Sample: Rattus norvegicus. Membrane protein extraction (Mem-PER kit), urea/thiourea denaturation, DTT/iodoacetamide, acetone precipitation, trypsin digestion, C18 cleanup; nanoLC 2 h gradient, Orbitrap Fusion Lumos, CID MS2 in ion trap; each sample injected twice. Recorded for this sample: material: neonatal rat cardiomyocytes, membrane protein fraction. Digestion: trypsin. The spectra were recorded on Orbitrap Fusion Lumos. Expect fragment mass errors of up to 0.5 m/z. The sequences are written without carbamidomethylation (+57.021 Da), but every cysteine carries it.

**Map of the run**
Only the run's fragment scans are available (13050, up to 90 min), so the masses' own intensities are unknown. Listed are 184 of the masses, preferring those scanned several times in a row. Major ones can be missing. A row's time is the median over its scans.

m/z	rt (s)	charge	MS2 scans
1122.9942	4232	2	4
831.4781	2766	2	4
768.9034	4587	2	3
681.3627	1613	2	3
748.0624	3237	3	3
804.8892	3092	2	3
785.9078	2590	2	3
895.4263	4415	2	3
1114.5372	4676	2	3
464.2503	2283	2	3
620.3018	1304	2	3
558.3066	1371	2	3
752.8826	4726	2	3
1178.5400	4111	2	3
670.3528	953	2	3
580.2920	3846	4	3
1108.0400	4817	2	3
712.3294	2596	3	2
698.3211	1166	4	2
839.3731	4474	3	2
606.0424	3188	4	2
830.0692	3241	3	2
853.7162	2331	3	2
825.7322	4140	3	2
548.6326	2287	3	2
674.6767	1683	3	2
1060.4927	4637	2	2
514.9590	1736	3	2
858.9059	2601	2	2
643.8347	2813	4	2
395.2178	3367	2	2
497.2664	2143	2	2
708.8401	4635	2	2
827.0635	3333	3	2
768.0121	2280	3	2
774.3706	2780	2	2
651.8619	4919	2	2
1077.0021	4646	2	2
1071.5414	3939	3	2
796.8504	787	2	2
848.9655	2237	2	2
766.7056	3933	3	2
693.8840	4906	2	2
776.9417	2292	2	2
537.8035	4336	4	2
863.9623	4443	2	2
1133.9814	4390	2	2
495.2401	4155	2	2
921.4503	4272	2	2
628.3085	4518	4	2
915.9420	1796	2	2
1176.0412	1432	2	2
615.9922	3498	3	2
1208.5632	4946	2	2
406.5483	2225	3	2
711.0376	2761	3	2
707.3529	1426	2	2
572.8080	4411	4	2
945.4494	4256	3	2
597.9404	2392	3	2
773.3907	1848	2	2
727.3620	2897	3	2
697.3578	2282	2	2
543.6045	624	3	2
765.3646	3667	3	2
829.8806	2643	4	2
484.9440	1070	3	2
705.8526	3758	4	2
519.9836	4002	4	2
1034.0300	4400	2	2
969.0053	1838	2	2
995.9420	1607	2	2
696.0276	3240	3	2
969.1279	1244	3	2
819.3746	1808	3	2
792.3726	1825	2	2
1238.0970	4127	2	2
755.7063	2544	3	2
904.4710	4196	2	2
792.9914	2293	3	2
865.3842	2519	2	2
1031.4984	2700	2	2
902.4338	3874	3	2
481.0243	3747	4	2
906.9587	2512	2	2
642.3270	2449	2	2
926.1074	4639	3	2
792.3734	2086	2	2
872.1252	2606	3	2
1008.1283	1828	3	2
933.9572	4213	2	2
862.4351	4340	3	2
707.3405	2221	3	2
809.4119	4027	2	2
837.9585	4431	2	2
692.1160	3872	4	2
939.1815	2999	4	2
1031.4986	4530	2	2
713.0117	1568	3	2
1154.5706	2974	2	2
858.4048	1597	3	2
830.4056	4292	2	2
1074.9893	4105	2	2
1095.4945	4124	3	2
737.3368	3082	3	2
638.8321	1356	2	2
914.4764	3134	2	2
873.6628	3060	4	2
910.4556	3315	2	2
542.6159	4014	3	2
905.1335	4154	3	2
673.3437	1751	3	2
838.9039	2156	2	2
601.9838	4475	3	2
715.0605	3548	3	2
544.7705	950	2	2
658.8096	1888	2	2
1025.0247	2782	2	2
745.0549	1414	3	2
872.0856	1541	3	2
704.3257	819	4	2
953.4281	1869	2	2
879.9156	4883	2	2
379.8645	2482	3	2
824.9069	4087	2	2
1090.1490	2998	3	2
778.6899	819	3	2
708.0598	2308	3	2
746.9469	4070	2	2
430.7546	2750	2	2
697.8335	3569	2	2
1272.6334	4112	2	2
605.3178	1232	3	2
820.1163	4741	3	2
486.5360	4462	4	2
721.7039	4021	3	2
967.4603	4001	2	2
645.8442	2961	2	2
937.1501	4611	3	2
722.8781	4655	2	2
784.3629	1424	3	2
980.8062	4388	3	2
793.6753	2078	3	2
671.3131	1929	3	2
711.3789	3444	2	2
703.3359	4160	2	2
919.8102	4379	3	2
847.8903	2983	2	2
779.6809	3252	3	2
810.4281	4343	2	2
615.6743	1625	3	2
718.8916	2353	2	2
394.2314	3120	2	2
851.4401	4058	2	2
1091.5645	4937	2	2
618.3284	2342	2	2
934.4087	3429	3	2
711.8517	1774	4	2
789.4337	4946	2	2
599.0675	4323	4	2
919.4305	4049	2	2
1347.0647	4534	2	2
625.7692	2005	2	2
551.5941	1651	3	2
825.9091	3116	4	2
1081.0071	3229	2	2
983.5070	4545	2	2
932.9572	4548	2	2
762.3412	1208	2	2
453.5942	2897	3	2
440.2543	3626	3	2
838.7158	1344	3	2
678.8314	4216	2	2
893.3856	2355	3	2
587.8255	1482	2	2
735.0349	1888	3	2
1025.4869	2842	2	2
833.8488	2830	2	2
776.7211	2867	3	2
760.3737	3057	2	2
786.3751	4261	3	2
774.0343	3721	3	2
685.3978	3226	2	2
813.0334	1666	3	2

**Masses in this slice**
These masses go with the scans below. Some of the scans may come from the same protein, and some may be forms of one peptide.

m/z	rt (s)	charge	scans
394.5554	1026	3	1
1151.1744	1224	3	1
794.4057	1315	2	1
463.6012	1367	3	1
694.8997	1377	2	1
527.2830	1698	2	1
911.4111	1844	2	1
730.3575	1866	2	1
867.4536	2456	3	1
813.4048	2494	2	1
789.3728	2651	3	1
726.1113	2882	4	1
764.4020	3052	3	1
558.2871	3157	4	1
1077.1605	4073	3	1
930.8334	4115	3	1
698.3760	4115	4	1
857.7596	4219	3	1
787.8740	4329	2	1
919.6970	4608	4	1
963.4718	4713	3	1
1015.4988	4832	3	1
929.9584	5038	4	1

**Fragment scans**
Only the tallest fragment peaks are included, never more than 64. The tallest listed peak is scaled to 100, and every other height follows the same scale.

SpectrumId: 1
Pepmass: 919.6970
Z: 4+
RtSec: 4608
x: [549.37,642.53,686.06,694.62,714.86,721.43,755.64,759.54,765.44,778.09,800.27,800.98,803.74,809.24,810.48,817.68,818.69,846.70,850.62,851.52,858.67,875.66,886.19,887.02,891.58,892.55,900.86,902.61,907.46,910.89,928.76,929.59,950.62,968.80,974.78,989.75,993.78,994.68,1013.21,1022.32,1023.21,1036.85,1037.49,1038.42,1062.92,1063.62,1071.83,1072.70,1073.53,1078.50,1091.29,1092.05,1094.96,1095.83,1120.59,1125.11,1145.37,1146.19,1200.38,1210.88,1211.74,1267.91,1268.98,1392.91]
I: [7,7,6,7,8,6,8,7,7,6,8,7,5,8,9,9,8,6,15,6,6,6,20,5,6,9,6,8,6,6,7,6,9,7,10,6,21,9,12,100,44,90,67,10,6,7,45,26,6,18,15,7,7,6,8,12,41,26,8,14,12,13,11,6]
First choice: LSKAEILSNWNMFVGSQATNYGEDLTRHHDEL - 0.90
Source protein: Reticulocalbin-3 (Rcn3, I6L9G5)
Interpreted peaks: 642.53 -> b6, 714.86 -> y19(3+), 755.64 -> b7, 817.68 -> b14(2+), 850.62 -> y14(2+), 886.19 -> y15(2+), 907.46 -> y7, 974.78 -> y25(3+), 993.78 -> y17(2+), 1013.21 -> y18-H2O(2+), 1022.32 -> y18(2+), 1071.83 -> y19(2+), 1145.37 -> y20(2+), 1210.88 -> y21(2+), 1267.91 -> y22(2+)

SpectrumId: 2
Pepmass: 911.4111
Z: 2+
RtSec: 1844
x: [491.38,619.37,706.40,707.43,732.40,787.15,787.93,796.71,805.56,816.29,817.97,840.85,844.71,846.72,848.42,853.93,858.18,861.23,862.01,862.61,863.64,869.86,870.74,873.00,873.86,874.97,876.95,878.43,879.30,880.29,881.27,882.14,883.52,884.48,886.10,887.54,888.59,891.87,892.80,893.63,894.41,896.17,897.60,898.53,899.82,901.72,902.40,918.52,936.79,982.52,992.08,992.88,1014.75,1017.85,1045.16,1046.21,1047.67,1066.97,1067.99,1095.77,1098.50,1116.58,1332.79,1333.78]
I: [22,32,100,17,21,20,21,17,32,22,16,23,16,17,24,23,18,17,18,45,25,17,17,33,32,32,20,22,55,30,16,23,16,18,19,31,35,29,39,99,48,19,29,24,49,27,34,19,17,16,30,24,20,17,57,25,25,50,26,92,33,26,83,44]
First choice: TEDGSPSTELVSGASDNR - 0.99
Source protein: Elongator complex protein 2 (Elp2, Q496Z0)
Interpreted peaks: 491.38 -> y4, 619.37 -> y6, 706.40 -> y7, 707.43 -> y7 13C, 796.71 -> y16(2+), 805.56 -> y8, 861.23 -> y17(2+), 902.40 -> prec-H2O(2+), 918.52 -> y9, 1047.67 -> y10, 1116.58 -> b11, 1332.79 -> y13, 1333.78 -> y13 13C

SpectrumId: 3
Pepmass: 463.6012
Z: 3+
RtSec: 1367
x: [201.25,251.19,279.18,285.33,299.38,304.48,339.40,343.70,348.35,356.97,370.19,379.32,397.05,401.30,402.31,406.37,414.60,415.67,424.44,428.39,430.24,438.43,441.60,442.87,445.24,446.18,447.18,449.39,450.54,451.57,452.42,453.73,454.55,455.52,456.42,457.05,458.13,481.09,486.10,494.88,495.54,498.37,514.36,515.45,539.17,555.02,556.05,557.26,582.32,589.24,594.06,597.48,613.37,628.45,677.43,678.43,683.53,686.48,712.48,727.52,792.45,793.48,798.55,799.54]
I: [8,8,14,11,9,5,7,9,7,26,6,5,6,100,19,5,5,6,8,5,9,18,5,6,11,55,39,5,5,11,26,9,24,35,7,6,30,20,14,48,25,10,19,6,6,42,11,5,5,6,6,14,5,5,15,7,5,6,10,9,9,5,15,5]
First choice: KKGIAVDYLPER - 0.99
Source protein: Prolyl 4-hydroxylase subunit alpha-1 (P4ha1, P54001)
Interpreted peaks: 299.38 -> b6(2+), 356.97 -> b7(2+), 401.30 -> y3, 402.31 -> y3 13C, 438.43 -> b8(2+), 446.18 -> y7(2+), 486.10 -> b9-H2O(2+), 494.88 -> b9(2+), 498.37 -> b5, 514.36 -> y4, 515.45 -> y4 13C, 597.48 -> b6, 677.43 -> y5, 678.43 -> y5 13C, 712.48 -> b7, 792.45 -> y6, 793.48 -> y6 13C

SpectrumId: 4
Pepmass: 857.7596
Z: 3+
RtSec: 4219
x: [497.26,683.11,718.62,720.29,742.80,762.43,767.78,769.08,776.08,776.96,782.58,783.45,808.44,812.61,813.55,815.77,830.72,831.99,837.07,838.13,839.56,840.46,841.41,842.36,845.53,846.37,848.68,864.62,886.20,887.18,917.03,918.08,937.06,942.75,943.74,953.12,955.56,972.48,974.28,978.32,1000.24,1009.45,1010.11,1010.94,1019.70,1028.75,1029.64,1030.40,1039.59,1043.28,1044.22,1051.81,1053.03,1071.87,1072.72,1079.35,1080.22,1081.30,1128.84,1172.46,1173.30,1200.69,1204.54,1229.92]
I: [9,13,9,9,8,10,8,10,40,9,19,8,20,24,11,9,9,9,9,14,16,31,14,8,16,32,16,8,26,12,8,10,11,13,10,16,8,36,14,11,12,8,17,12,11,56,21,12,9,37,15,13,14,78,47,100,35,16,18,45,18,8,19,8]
First choice: IDSVTGDIFSTAPLDRETESVYR - 0.99
Source protein: Cadherin-17 (Cdh17, P55281)
Interpreted peaks: 683.11 -> y11(2+), 718.62 -> y12(2+), 769.08 -> y13(2+), 812.61 -> y14(2+), 886.20 -> y15(2+), 942.75 -> y16(2+), 1000.24 -> y17(2+), 1028.75 -> y18(2+), 1039.59 -> y8, 1079.35 -> y19(2+), 1128.84 -> y20(2+), 1172.46 -> y21(2+), 1229.92 -> y22(2+)

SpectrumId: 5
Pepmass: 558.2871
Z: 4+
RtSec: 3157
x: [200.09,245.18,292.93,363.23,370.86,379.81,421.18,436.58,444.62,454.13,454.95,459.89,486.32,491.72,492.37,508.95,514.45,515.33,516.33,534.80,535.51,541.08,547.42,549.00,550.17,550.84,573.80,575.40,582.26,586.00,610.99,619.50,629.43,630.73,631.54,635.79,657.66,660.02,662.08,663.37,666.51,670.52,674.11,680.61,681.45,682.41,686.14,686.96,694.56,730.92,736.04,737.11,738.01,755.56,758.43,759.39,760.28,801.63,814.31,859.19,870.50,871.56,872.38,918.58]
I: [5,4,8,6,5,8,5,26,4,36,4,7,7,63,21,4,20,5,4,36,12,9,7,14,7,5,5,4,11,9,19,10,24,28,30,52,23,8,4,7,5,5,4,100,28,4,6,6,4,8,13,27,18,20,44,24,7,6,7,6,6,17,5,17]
First choice: LHGVRDYAAYNVLEDPELR - 0.99
Source protein: Glutaredoxin-related protein 5, mitochondrial (Glrx5, D4ADD7)
Interpreted peaks: 436.58 -> y7(2+), 454.13 -> b12(3+), 491.72 -> b13(3+), 492.37 -> b9(2+), 514.45 -> y4, 515.33 -> y4 13C, 534.80 -> b14(3+), 535.51 -> a5, 629.43 -> y5, 630.73 -> b11(2+), 660.02 -> y11(2+), 680.61 -> b12(2+), 737.11 -> b13(2+), 758.43 -> y6, 759.39 -> y6 13C, 801.63 -> b14(2+), 859.19 -> b15(2+), 871.56 -> y7, 872.38 -> y7 13C

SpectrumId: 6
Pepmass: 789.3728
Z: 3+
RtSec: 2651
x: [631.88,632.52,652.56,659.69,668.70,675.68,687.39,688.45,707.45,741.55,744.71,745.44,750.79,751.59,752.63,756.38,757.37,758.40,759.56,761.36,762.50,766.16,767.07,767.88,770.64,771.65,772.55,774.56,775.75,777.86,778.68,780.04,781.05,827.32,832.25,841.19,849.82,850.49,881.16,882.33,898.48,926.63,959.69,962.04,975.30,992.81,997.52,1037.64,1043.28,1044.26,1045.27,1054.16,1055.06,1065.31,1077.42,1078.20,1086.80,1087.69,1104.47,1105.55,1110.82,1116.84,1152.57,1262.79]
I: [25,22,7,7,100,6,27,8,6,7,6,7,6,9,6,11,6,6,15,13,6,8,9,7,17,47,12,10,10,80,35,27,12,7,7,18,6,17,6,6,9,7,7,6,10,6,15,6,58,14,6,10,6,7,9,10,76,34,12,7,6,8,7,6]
First choice: GHSTSTDDTSDPTSKEFEALIK - 0.99
Source protein: Carboxypeptidase D (Cpd, Q9JHW1)
Interpreted peaks: 631.88 -> y11(2+), 759.56 -> b15(2+), 770.64 -> y21(3+), 774.56 -> y14-H2O(2+), 841.19 -> y15(2+), 898.48 -> y16(2+), 962.04 -> b18(2+), 997.52 -> b19(2+), 1043.28 -> y19(2+), 1054.16 -> b20(2+), 1086.80 -> y20(2+), 1104.47 -> b11, 1105.55 -> b11 13C, 1262.79 -> y11

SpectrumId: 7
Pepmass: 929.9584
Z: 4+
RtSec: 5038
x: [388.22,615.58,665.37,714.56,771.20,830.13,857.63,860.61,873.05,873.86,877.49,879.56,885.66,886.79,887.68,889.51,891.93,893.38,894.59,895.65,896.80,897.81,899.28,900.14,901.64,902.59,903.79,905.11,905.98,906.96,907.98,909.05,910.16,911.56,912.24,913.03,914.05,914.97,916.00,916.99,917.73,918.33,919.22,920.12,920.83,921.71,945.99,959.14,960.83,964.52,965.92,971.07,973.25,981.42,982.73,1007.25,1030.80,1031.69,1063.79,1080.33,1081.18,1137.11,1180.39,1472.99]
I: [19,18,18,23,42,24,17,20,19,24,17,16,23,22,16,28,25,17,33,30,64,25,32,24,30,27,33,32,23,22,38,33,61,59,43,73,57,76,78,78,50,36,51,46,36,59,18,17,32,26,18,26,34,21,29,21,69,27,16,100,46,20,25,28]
First choice: TGPAATTLSDTAAAESLVDSSEVTVIGFFKDAGSDSAK - 0.60
Source protein: Protein disulfide-isomerase (P4hb, P04785), if the peptide is right
Interpreted peaks: 615.58 -> y12(2+) or b14(2+), 921.71 -> b20-H2O(2+), 973.25 -> y19(2+) or y29(3+), 1030.80 -> y20(2+), 1080.33 -> y21(2+), 1180.39 -> y23(2+)

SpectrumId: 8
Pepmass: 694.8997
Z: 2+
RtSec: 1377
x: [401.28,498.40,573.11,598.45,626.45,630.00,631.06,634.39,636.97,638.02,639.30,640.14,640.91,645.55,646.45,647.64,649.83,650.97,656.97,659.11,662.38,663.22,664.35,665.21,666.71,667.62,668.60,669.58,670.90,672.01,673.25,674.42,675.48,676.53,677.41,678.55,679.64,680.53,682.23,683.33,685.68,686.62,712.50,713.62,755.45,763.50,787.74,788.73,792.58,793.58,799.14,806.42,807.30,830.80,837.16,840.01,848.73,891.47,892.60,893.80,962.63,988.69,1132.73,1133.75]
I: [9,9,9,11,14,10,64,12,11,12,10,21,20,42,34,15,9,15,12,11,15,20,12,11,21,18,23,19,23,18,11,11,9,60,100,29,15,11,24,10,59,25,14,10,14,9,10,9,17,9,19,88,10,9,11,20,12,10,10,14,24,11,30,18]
Same neutral mass as scan 3, in a different charge state and at about the same time. Shared peaks include that scan's b5, b7, y3, y5 and y6.
First choice: KKGIAVDYLPER - 0.99
Source protein: Prolyl 4-hydroxylase subunit alpha-1 (P4ha1, P54001)
Interpreted peaks: 401.28 -> y3, 498.40 -> b5, 631.06 -> y11(2+), 677.41 -> y5, 678.55 -> y5 13C, 685.68 -> prec-H2O(2+), 712.50 -> b7, 792.58 -> y6, 793.58 -> y6 13C, 891.47 -> y7, 962.63 -> y8, 988.69 -> b9, 1132.73 -> y10, 1133.75 -> y10 13C

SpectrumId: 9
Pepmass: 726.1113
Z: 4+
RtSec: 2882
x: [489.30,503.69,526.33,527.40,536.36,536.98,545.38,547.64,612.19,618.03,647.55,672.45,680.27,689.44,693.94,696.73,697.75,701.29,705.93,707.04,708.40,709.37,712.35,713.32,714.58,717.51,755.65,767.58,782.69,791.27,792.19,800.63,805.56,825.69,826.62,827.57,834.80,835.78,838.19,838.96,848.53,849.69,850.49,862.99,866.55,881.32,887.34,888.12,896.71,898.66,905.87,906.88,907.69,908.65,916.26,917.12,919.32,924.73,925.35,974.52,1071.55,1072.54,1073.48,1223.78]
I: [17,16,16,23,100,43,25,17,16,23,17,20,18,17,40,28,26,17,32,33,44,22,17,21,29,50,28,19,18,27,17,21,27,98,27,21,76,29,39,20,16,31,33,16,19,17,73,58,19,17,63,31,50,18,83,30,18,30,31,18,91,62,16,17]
First choice: NKFVLSGNLHGGSVVASYPFDDSPEHK - 0.99
Source protein: Carboxypeptidase D (Cpd, Q9JHW1)
Interpreted peaks: 489.30 -> b4, 536.36 -> y9(2+), 647.55 -> b13-H2O(2+), 672.45 -> b6-NH3, 689.44 -> b6, 705.93 -> b14(2+), 712.35 -> y6, 755.65 -> b15(2+), 767.58 -> y22(3+), 791.27 -> b16(2+), 834.80 -> b17(2+), 838.19 -> y24(3+), 887.34 -> y25(3+), 896.71 -> y17(2+), 916.26 -> b18(2+), 919.32 -> b26(3+), 974.52 -> y8, 1071.55 -> y9, 1072.54 -> y9 13C

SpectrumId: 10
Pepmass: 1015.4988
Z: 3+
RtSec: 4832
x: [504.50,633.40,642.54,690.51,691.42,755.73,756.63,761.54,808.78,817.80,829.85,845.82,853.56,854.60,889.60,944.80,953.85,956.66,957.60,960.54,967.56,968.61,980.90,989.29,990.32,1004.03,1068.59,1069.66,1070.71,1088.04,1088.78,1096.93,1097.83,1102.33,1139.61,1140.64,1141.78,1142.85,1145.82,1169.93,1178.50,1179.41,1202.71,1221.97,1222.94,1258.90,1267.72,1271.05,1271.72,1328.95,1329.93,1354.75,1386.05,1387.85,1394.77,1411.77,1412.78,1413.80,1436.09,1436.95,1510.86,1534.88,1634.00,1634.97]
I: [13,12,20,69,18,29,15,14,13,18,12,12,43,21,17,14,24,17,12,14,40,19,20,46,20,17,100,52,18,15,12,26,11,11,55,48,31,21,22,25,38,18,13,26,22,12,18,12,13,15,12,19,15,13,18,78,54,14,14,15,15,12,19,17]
Relative to scan 1, this peptide measures about 631.28 Da lighter. The peaks in common include scan 1's b6 and b14(2+). Moved by the same mass, divided by the ion's charge: scan 1's y20(2+) to 829.85 (y15(2+) here).
First choice: LSKAEILSNWNMFVGSQATNYGEDLTR - 0.99
Source protein: Reticulocalbin-3 (Rcn3, I6L9G5)
Interpreted peaks: 504.50 -> y4, 633.40 -> y5, 642.54 -> b6, 690.51 -> y6, 691.42 -> y6 13C, 755.73 -> b7 or y14(2+), 808.78 -> b14-H2O(2+), 817.80 -> b14(2+), 829.85 -> y15(2+), 853.56 -> y7, 854.60 -> y7 13C, 889.60 -> b16(2+), 944.80 -> b17-H2O(2+), 953.85 -> b17(2+), 956.66 -> b9, 957.60 -> b9 13C, 967.56 -> y8, 968.61 -> y8 13C, 989.29 -> b18(2+), 1068.59 -> y9, 1069.66 -> y9 13C, 1096.93 -> b20(2+), 1102.33 -> y19(2+), 1139.61 -> y10, 1140.64 -> y10 13C, 1145.82 -> y20(2+), 1178.50 -> b21(2+), 1258.90 -> y22(2+), 1267.72 -> y11, 1328.95 -> b24(2+), 1354.75 -> y12, 1387.85 -> b12, 1394.77 -> y13-NH3, 1411.77 -> y13, 1412.78 -> y13 13C, 1436.09 -> b26(2+), 1510.86 -> y14, 1534.88 -> b13, 1634.00 -> b14, 1634.97 -> b14 13C

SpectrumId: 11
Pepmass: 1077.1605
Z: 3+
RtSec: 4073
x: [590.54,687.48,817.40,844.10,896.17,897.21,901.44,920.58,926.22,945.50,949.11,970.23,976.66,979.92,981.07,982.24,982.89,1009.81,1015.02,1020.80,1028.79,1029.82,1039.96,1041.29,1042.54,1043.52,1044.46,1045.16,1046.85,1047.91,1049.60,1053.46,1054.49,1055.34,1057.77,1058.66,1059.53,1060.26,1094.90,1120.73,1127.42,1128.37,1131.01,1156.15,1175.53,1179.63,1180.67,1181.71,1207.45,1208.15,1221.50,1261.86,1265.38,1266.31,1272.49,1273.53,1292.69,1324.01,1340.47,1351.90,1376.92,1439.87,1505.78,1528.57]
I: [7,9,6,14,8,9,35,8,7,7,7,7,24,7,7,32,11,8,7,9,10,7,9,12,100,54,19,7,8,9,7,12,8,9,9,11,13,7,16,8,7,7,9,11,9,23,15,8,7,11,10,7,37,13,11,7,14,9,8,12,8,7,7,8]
First choice: VADQDGDSMATREELTAFLHPEEFPHMR - 0.99
Source protein: Reticulocalbin-3 (Rcn3, I6L9G5)
Interpreted peaks: 590.54 -> y9(2+), 687.48 -> y5, 844.10 -> y21(3+), 896.17 -> b17(2+), 901.44 -> y23(3+) or b9-H2O, 945.50 -> y7, 982.24 -> y25(3+), 1020.80 -> y26(3+), 1042.54 -> y8, 1043.52 -> y8 13C, 1094.90 -> b20(2+), 1120.73 -> y18(2+), 1156.15 -> y19(2+), 1179.63 -> y9, 1180.67 -> y9 13C, 1207.45 -> b22(2+), 1221.50 -> y20(2+), 1265.38 -> y21(2+), 1272.49 -> b23(2+), 1292.69 -> y10, 1439.87 -> y11, 1505.78 -> b14, 1528.57 -> b27(2+)

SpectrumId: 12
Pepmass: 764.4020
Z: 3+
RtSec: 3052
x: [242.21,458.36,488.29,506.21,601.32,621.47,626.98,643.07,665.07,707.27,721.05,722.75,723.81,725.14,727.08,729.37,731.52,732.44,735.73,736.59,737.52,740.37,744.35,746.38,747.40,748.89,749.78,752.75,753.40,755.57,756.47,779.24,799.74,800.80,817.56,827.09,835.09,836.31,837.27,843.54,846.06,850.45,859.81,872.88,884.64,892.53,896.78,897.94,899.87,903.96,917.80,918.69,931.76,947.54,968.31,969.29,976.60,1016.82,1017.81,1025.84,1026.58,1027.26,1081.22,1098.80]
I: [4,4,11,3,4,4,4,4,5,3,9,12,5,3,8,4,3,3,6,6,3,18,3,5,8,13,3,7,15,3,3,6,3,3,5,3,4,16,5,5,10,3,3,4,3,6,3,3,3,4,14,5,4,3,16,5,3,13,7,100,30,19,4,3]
First choice: LQDTYNLDTNTISKGNLPGVK - 0.90
Source protein: Prolyl 4-hydroxylase subunit alpha-1 (P4ha1, P54001)
Interpreted peaks: 242.21 -> b2, 458.36 -> b4, 665.07 -> y13(2+), 721.05 -> y20-H2O(3+) or y20-NH3(3+), 722.75 -> y14(2+), 740.37 -> b13(2+), 836.31 -> y16(2+), 917.80 -> y17(2+), 968.31 -> y18(2+), 1016.82 -> y19-H2O(2+), 1025.84 -> y19(2+)

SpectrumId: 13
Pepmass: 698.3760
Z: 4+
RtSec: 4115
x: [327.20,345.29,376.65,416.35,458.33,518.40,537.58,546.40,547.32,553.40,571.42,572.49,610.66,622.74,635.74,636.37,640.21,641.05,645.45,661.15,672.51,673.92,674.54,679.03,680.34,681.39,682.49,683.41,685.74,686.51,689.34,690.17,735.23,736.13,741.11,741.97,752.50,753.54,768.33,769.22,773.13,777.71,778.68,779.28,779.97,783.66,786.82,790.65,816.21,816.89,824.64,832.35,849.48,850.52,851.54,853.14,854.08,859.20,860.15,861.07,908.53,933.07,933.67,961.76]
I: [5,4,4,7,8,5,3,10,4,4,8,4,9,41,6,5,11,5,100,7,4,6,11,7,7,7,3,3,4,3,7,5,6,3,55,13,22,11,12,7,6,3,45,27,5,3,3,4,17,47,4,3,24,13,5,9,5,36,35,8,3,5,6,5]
First choice: DTQLITVDEKLDVTPLTGVPEEHIK - 0.99
Source protein: NADH dehydrogenase [ubiquinone] iron-sulfur protein 4, mitochondrial (Ndufs4, Q5XIF3)
Interpreted peaks: 327.20 -> b3-H2O, 345.29 -> b3, 458.33 -> b4, 571.42 -> b5, 610.66 -> y11(2+), 672.51 -> b6, 741.11 -> y20(3+), 752.50 -> y6, 768.33 -> y14(2+), 778.68 -> y21(3+), 824.64 -> y15(2+), 859.20 -> y23(3+), 908.53 -> y8

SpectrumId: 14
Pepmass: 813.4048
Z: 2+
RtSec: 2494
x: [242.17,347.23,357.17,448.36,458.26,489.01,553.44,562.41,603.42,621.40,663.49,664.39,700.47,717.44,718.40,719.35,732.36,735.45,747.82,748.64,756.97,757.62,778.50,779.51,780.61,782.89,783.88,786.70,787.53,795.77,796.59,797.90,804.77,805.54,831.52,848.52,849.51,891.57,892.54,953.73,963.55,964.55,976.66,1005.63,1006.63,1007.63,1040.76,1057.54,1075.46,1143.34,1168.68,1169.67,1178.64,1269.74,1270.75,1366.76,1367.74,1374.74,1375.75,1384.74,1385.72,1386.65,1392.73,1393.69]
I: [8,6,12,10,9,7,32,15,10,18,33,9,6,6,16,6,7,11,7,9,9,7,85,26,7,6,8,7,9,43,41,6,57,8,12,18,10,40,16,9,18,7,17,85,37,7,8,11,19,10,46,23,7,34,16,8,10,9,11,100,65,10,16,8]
First choice: LQDTYNLDTNTISK - 0.99
Source protein: Prolyl 4-hydroxylase subunit alpha-1 (P4ha1, P54001)
Interpreted peaks: 242.17 -> b2, 347.23 -> y3, 357.17 -> b3, 448.36 -> y4, 458.26 -> b4, 562.41 -> y5, 603.42 -> b5-H2O, 621.40 -> b5, 663.49 -> y6, 664.39 -> y6 13C, 717.44 -> b6-H2O, 718.40 -> b6-NH3, 719.35 -> b6-NH3 13C, 735.45 -> b6, 756.97 -> y13(2+), 778.50 -> y7, 779.51 -> y7 13C, 804.77 -> prec-H2O(2+), 831.52 -> b7-NH3, 848.52 -> b7, 849.51 -> b7 13C, 891.57 -> y8, 892.54 -> y8 13C, 963.55 -> b8, 964.55 -> b8 13C, 1005.63 -> y9, 1006.63 -> y9 13C, 1168.68 -> y10, 1169.67 -> y10 13C, 1178.64 -> b10, 1269.74 -> y11, 1270.75 -> y11 13C, 1366.76 -> y12-H2O, 1367.74 -> y12-NH3, 1374.74 -> b12-H2O, 1375.75 -> b12-NH3, 1384.74 -> y12, 1385.72 -> y12 13C, 1392.73 -> b12, 1393.69 -> b12 13C

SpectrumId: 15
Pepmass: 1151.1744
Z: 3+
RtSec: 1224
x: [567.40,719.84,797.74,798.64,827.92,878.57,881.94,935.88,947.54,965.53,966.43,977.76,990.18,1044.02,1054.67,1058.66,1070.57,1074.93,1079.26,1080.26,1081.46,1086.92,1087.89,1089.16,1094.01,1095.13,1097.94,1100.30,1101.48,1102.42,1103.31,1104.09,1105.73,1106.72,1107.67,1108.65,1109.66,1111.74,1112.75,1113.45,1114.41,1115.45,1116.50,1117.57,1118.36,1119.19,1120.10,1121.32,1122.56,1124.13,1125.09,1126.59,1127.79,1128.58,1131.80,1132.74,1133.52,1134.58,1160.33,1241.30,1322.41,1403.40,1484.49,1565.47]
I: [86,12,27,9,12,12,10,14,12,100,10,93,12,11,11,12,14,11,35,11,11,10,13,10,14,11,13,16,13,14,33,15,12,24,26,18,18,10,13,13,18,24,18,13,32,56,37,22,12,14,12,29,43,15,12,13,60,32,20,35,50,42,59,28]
First choice: M(+15.99)EPTEQSQRSGM(+15.99)TSEFSQCFCNVGLVPNAK - 0.60
Source protein: RCG38794 (rCG_38794, A6K9K1), if the peptide is right
Interpreted peaks: 878.57 -> y23(3+), 935.88 -> y16(2+), 947.54 -> b8, 1103.31 -> y19(2+) or b9, 1131.80 -> y20(2+)

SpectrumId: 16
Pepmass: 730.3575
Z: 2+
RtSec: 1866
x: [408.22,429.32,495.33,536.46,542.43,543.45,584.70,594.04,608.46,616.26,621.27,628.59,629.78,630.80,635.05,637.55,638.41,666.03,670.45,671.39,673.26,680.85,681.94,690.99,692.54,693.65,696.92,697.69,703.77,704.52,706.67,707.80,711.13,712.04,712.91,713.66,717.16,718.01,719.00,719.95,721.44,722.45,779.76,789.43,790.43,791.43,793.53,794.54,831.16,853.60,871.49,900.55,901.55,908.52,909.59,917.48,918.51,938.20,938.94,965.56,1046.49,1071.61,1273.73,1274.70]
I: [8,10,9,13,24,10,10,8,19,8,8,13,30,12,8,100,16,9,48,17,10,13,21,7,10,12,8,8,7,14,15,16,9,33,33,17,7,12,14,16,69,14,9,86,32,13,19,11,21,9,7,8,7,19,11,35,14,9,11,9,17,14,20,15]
First choice: SVSDYDGKLSNFK - 0.99
Source protein: Protein disulfide-isomerase (P4hb, P04785)
Interpreted peaks: 408.22 -> y3, 495.33 -> y4, 536.46 -> y9(2+), 594.04 -> y10(2+), 608.46 -> y5, 637.55 -> y11(2+), 721.44 -> prec-H2O(2+), 793.53 -> y7, 794.54 -> y7 13C, 908.52 -> y8, 909.59 -> y8 13C, 965.56 -> b9, 1071.61 -> y9, 1273.73 -> y11, 1274.70 -> y11 13C

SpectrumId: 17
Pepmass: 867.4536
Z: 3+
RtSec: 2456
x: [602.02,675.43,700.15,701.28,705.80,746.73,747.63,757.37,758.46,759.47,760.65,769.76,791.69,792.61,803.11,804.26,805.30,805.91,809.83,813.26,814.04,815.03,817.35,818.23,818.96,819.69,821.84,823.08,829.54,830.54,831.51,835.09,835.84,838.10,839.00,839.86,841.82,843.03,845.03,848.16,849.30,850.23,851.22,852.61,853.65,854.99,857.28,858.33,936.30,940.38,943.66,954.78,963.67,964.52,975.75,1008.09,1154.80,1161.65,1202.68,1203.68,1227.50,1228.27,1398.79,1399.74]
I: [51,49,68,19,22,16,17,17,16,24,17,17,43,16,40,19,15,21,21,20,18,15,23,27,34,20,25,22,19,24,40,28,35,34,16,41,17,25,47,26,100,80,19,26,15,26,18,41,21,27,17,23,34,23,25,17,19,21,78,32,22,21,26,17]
First choice: LDRLTSTATKDPEGFVGHPVNAFK - 0.90
Source protein: Prolyl 4-hydroxylase subunit alpha-1 (P4ha1, P54001)
Interpreted peaks: 602.02 -> b11(2+), 675.43 -> y6, 700.15 -> y13(2+), 757.37 -> y14(2+), 791.69 -> y22(3+), 818.96 -> b23(3+), 821.84 -> y15(2+), 858.33 -> b8, 963.67 -> b18(2+), 1202.68 -> b11, 1203.68 -> b11 13C, 1398.79 -> y13, 1399.74 -> y13 13C

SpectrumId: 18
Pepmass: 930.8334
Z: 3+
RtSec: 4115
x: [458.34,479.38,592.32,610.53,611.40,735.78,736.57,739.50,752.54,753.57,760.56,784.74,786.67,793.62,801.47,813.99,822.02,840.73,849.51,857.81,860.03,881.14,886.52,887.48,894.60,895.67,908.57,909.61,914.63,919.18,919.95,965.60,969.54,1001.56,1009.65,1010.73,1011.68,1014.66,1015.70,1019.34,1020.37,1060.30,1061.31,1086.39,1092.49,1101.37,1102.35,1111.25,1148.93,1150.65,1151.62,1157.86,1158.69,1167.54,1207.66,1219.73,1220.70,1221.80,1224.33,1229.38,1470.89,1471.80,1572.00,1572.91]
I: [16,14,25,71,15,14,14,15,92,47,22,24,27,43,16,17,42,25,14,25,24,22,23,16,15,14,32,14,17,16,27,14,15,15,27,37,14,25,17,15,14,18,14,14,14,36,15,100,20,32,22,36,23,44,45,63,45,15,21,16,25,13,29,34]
Same neutral mass as scan 13, in a different charge state and at about the same time. The peaks in common include scan 13's b4, y6, y8 and y11(2+).
First choice: DTQLITVDEKLDVTPLTGVPEEHIK - 0.90
Source protein: NADH dehydrogenase [ubiquinone] iron-sulfur protein 4, mitochondrial (Ndufs4, Q5XIF3)
Interpreted peaks: 458.34 -> b4, 610.53 -> y11(2+), 752.54 -> y6, 753.57 -> y6 13C, 786.67 -> b14(2+), 886.52 -> b8, 887.48 -> b8 13C, 908.57 -> y8, 909.61 -> y8 13C, 1009.65 -> y9, 1010.73 -> y18(2+), 1167.54 -> y21(2+), 1219.73 -> y11, 1220.70 -> y11 13C, 1470.89 -> b13, 1471.80 -> b13 13C, 1572.00 -> b14, 1572.91 -> b14 13C

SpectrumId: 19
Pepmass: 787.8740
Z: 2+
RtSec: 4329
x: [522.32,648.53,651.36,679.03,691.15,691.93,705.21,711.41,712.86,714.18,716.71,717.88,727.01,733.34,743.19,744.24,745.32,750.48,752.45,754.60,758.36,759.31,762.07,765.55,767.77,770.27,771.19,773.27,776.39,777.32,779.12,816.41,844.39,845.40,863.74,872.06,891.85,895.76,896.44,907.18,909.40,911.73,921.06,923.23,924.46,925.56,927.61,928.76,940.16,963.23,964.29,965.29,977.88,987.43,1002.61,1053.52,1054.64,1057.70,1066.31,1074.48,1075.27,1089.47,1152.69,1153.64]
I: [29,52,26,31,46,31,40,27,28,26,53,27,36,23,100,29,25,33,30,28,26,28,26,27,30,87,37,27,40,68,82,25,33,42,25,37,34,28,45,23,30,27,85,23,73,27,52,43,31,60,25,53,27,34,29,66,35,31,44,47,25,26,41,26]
First choice: GFAFVEFESEDVAK - 0.90
Source protein: MKI67 FHA domain-interacting nucleolar phosphoprotein (Nifk, Q5RJM0)
Interpreted peaks: 522.32 -> b5, 648.53 -> y6, 651.36 -> b6, 777.32 -> y7, 779.12 -> prec-H2O(2+), 924.46 -> y8, 925.56 -> y8 13C, 927.61 -> b8, 1053.52 -> y9, 1054.64 -> y9 13C, 1152.69 -> y10, 1153.64 -> y10 13C

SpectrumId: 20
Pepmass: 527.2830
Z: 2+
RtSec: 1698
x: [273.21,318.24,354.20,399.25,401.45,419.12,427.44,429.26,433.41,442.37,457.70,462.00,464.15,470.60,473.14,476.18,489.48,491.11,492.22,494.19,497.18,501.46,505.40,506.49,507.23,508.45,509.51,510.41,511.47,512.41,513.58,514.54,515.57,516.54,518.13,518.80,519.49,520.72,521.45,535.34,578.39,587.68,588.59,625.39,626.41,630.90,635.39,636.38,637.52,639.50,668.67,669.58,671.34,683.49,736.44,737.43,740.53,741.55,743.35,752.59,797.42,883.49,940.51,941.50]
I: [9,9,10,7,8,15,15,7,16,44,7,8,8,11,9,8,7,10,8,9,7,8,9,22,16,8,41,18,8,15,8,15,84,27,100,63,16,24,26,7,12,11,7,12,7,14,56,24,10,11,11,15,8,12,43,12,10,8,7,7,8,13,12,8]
First choice: LGFTGSTSVGK - 0.99
Source protein: 10-formyltetrahydrofolate dehydrogenase (Aldh1l2, A0A8I5ZRH3)
Interpreted peaks: 318.24 -> b3, 419.12 -> b4, 442.37 -> y9(2+), 518.13 -> prec-H2O(2+), 535.34 -> a6, 578.39 -> y6, 635.39 -> y7, 636.38 -> y7 13C, 736.44 -> y8, 737.43 -> y8 13C, 883.49 -> y9, 940.51 -> y10, 941.50 -> y10 13C

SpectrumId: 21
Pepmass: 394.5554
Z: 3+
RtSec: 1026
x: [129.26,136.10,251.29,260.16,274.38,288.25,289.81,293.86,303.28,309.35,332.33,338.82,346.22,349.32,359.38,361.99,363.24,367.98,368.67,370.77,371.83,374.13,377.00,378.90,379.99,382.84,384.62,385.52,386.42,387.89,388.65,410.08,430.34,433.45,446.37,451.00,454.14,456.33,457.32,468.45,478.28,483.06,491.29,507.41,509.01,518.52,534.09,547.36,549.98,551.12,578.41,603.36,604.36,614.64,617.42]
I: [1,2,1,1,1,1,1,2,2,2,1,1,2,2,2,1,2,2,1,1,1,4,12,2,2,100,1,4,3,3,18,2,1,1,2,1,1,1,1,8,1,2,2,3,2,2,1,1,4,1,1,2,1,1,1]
First choice: KLGFTGSTSVGK - 0.99
Source protein: 10-formyltetrahydrofolate dehydrogenase (Aldh1l2, A0A8I5ZRH3)
Interpreted peaks: 293.86 -> b6-H2O(2+), 303.28 -> y3, 387.89 -> b8-H2O(2+), 388.65 -> prec-H2O(3+)

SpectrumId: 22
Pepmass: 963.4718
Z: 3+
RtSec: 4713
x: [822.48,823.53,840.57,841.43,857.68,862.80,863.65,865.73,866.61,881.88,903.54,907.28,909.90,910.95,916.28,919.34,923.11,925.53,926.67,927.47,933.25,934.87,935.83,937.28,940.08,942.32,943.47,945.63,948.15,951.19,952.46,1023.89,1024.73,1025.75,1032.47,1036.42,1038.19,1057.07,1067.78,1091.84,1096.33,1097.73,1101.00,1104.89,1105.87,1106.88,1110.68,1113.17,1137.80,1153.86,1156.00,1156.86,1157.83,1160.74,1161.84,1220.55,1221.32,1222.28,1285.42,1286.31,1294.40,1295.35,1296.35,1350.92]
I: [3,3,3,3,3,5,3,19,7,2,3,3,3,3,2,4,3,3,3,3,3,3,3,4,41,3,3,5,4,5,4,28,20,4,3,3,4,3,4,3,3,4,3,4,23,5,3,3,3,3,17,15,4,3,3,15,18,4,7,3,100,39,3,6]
First choice: WLFETYPMSELAEKQESEVTGPVSK picked at isotope +3 - 0.45 / WLFETYPMSELAEKQ(+0.98)ESEVTGPVSK picked at isotope +2 - 0.05
Source protein: Xin actin-binding repeat containing 1 (Xirp1, A0A8I5YBK9), if the peptide is right
Interpreted peaks (top candidate): 865.73 -> y16(2+), 903.54 -> y9, 1023.89 -> y19(2+), 1032.47 -> y10, 1156.00 -> y21(2+), 1220.55 -> y22(2+)

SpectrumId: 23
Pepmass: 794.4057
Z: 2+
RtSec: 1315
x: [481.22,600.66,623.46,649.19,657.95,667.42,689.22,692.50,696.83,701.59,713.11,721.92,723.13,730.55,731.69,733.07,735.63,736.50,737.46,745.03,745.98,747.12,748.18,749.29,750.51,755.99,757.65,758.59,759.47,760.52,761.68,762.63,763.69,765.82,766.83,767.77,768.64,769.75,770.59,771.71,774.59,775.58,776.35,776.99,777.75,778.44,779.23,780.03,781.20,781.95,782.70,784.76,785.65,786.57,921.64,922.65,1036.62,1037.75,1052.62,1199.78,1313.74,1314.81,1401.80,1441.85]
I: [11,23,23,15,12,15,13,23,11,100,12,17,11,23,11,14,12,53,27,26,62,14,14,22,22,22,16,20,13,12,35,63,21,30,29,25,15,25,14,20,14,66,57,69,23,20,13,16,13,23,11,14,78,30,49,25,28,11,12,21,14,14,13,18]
Against scan 16, the neutral mass is about 128.10 Da heavier. Shifted by that mass: that scan's y4 to 623.46 (y5 here), y5 to 736.50 (y6 here), y7 to 921.64 (y8 here), y8 to 1036.62 (y9 here), y9 to 1199.78 (y10 here).
First choice: SVSDYDGKLSNFKK - 0.99
Source protein: Protein disulfide-isomerase (P4hb, P04785)
Interpreted peaks: 600.66 -> y10(2+), 623.46 -> y5, 649.19 -> b6-H2O or y11-H2O(2+), 667.42 -> b6, 701.59 -> y12(2+), 736.50 -> y6, 737.46 -> y6 13C, 785.65 -> prec-H2O(2+), 921.64 -> y8, 922.65 -> y8 13C, 1036.62 -> y9, 1037.75 -> y9 13C, 1052.62 -> b10, 1199.78 -> y10, 1313.74 -> b12, 1314.81 -> y11, 1401.80 -> y12, 1441.85 -> b13

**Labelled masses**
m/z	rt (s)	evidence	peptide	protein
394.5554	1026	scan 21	KLGFTGSTSVGK	Aldh1l2
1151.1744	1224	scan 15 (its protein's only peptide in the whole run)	M(+15.99)EPTEQSQRSGM(+15.99)TSEFSQCFCNVGLVPNAK (uncertain)	RCG38794 (A6K9K1), if the peptide is right (rests on one peptide)
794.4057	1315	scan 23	SVSDYDGKLSNFKK	P4hb
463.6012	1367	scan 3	KKGIAVDYLPER	P4ha1
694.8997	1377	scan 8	KKGIAVDYLPER	P4ha1
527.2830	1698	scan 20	LGFTGSTSVGK	Aldh1l2
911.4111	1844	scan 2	TEDGSPSTELVSGASDNR	Elp2
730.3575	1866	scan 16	SVSDYDGKLSNFK	P4hb
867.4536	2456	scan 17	LDRLTSTATKDPEGFVGHPVNAFK	P4ha1
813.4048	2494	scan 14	LQDTYNLDTNTISK	P4ha1
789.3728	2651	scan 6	GHSTSTDDTSDPTSKEFEALIK	Cpd
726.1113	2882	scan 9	NKFVLSGNLHGGSVVASYPFDDSPEHK	Cpd
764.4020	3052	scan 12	LQDTYNLDTNTISKGNLPGVK	P4ha1
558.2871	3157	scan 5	LHGVRDYAAYNVLEDPELR	Glrx5
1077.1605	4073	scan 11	VADQDGDSMATREELTAFLHPEEFPHMR	Rcn3
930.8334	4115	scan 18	DTQLITVDEKLDVTPLTGVPEEHIK	Ndufs4
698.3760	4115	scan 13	DTQLITVDEKLDVTPLTGVPEEHIK	Ndufs4
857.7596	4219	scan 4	IDSVTGDIFSTAPLDRETESVYR	Cdh17
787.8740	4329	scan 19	GFAFVEFESEDVAK	Nifk
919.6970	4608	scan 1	LSKAEILSNWNMFVGSQATNYGEDLTRHHDEL	Rcn3
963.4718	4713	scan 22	WLFETYPMSELAEKQESEVTGPVSK picked at isotope +3 (only a guess)	Xirp1, if the peptide is right
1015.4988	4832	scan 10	LSKAEILSNWNMFVGSQATNYGEDLTR	Rcn3
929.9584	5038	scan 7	TGPAATTLSDTAAAESLVDSSEVTVIGFFKDAGSDSAK (uncertain)	P4hb, if the peptide is right

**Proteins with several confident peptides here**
- Scans 1, 10 and 11: 3 peptides of Reticulocalbin-3 (Rcn3, I6L9G5). These scans cover residues 174-201 and 297-328 of its 328 residues.
- Scans 3, 8, 12, 14 and 17: 4 peptides of Prolyl 4-hydroxylase subunit alpha-1 (P4ha1, P54001). These scans cover residues 63-86, 137-157 and 275-286 of its 534 residues.
- Scans 6 and 9: 2 peptides of Carboxypeptidase D (Cpd, Q9JHW1). These scans cover residues 248-274 and 886-907 of its 1378 residues.
- Scans 16 and 23: 2 peptides of Protein disulfide-isomerase (P4hb, P04785). These scans cover residues 266-279 of its 509 residues. Scan 7 may belong here too.
- Scans 20 and 21: 2 peptides of 10-formyltetrahydrofolate dehydrogenase (Aldh1l2, A0A8I5ZRH3). These scans cover residues 666-677 of its 923 residues.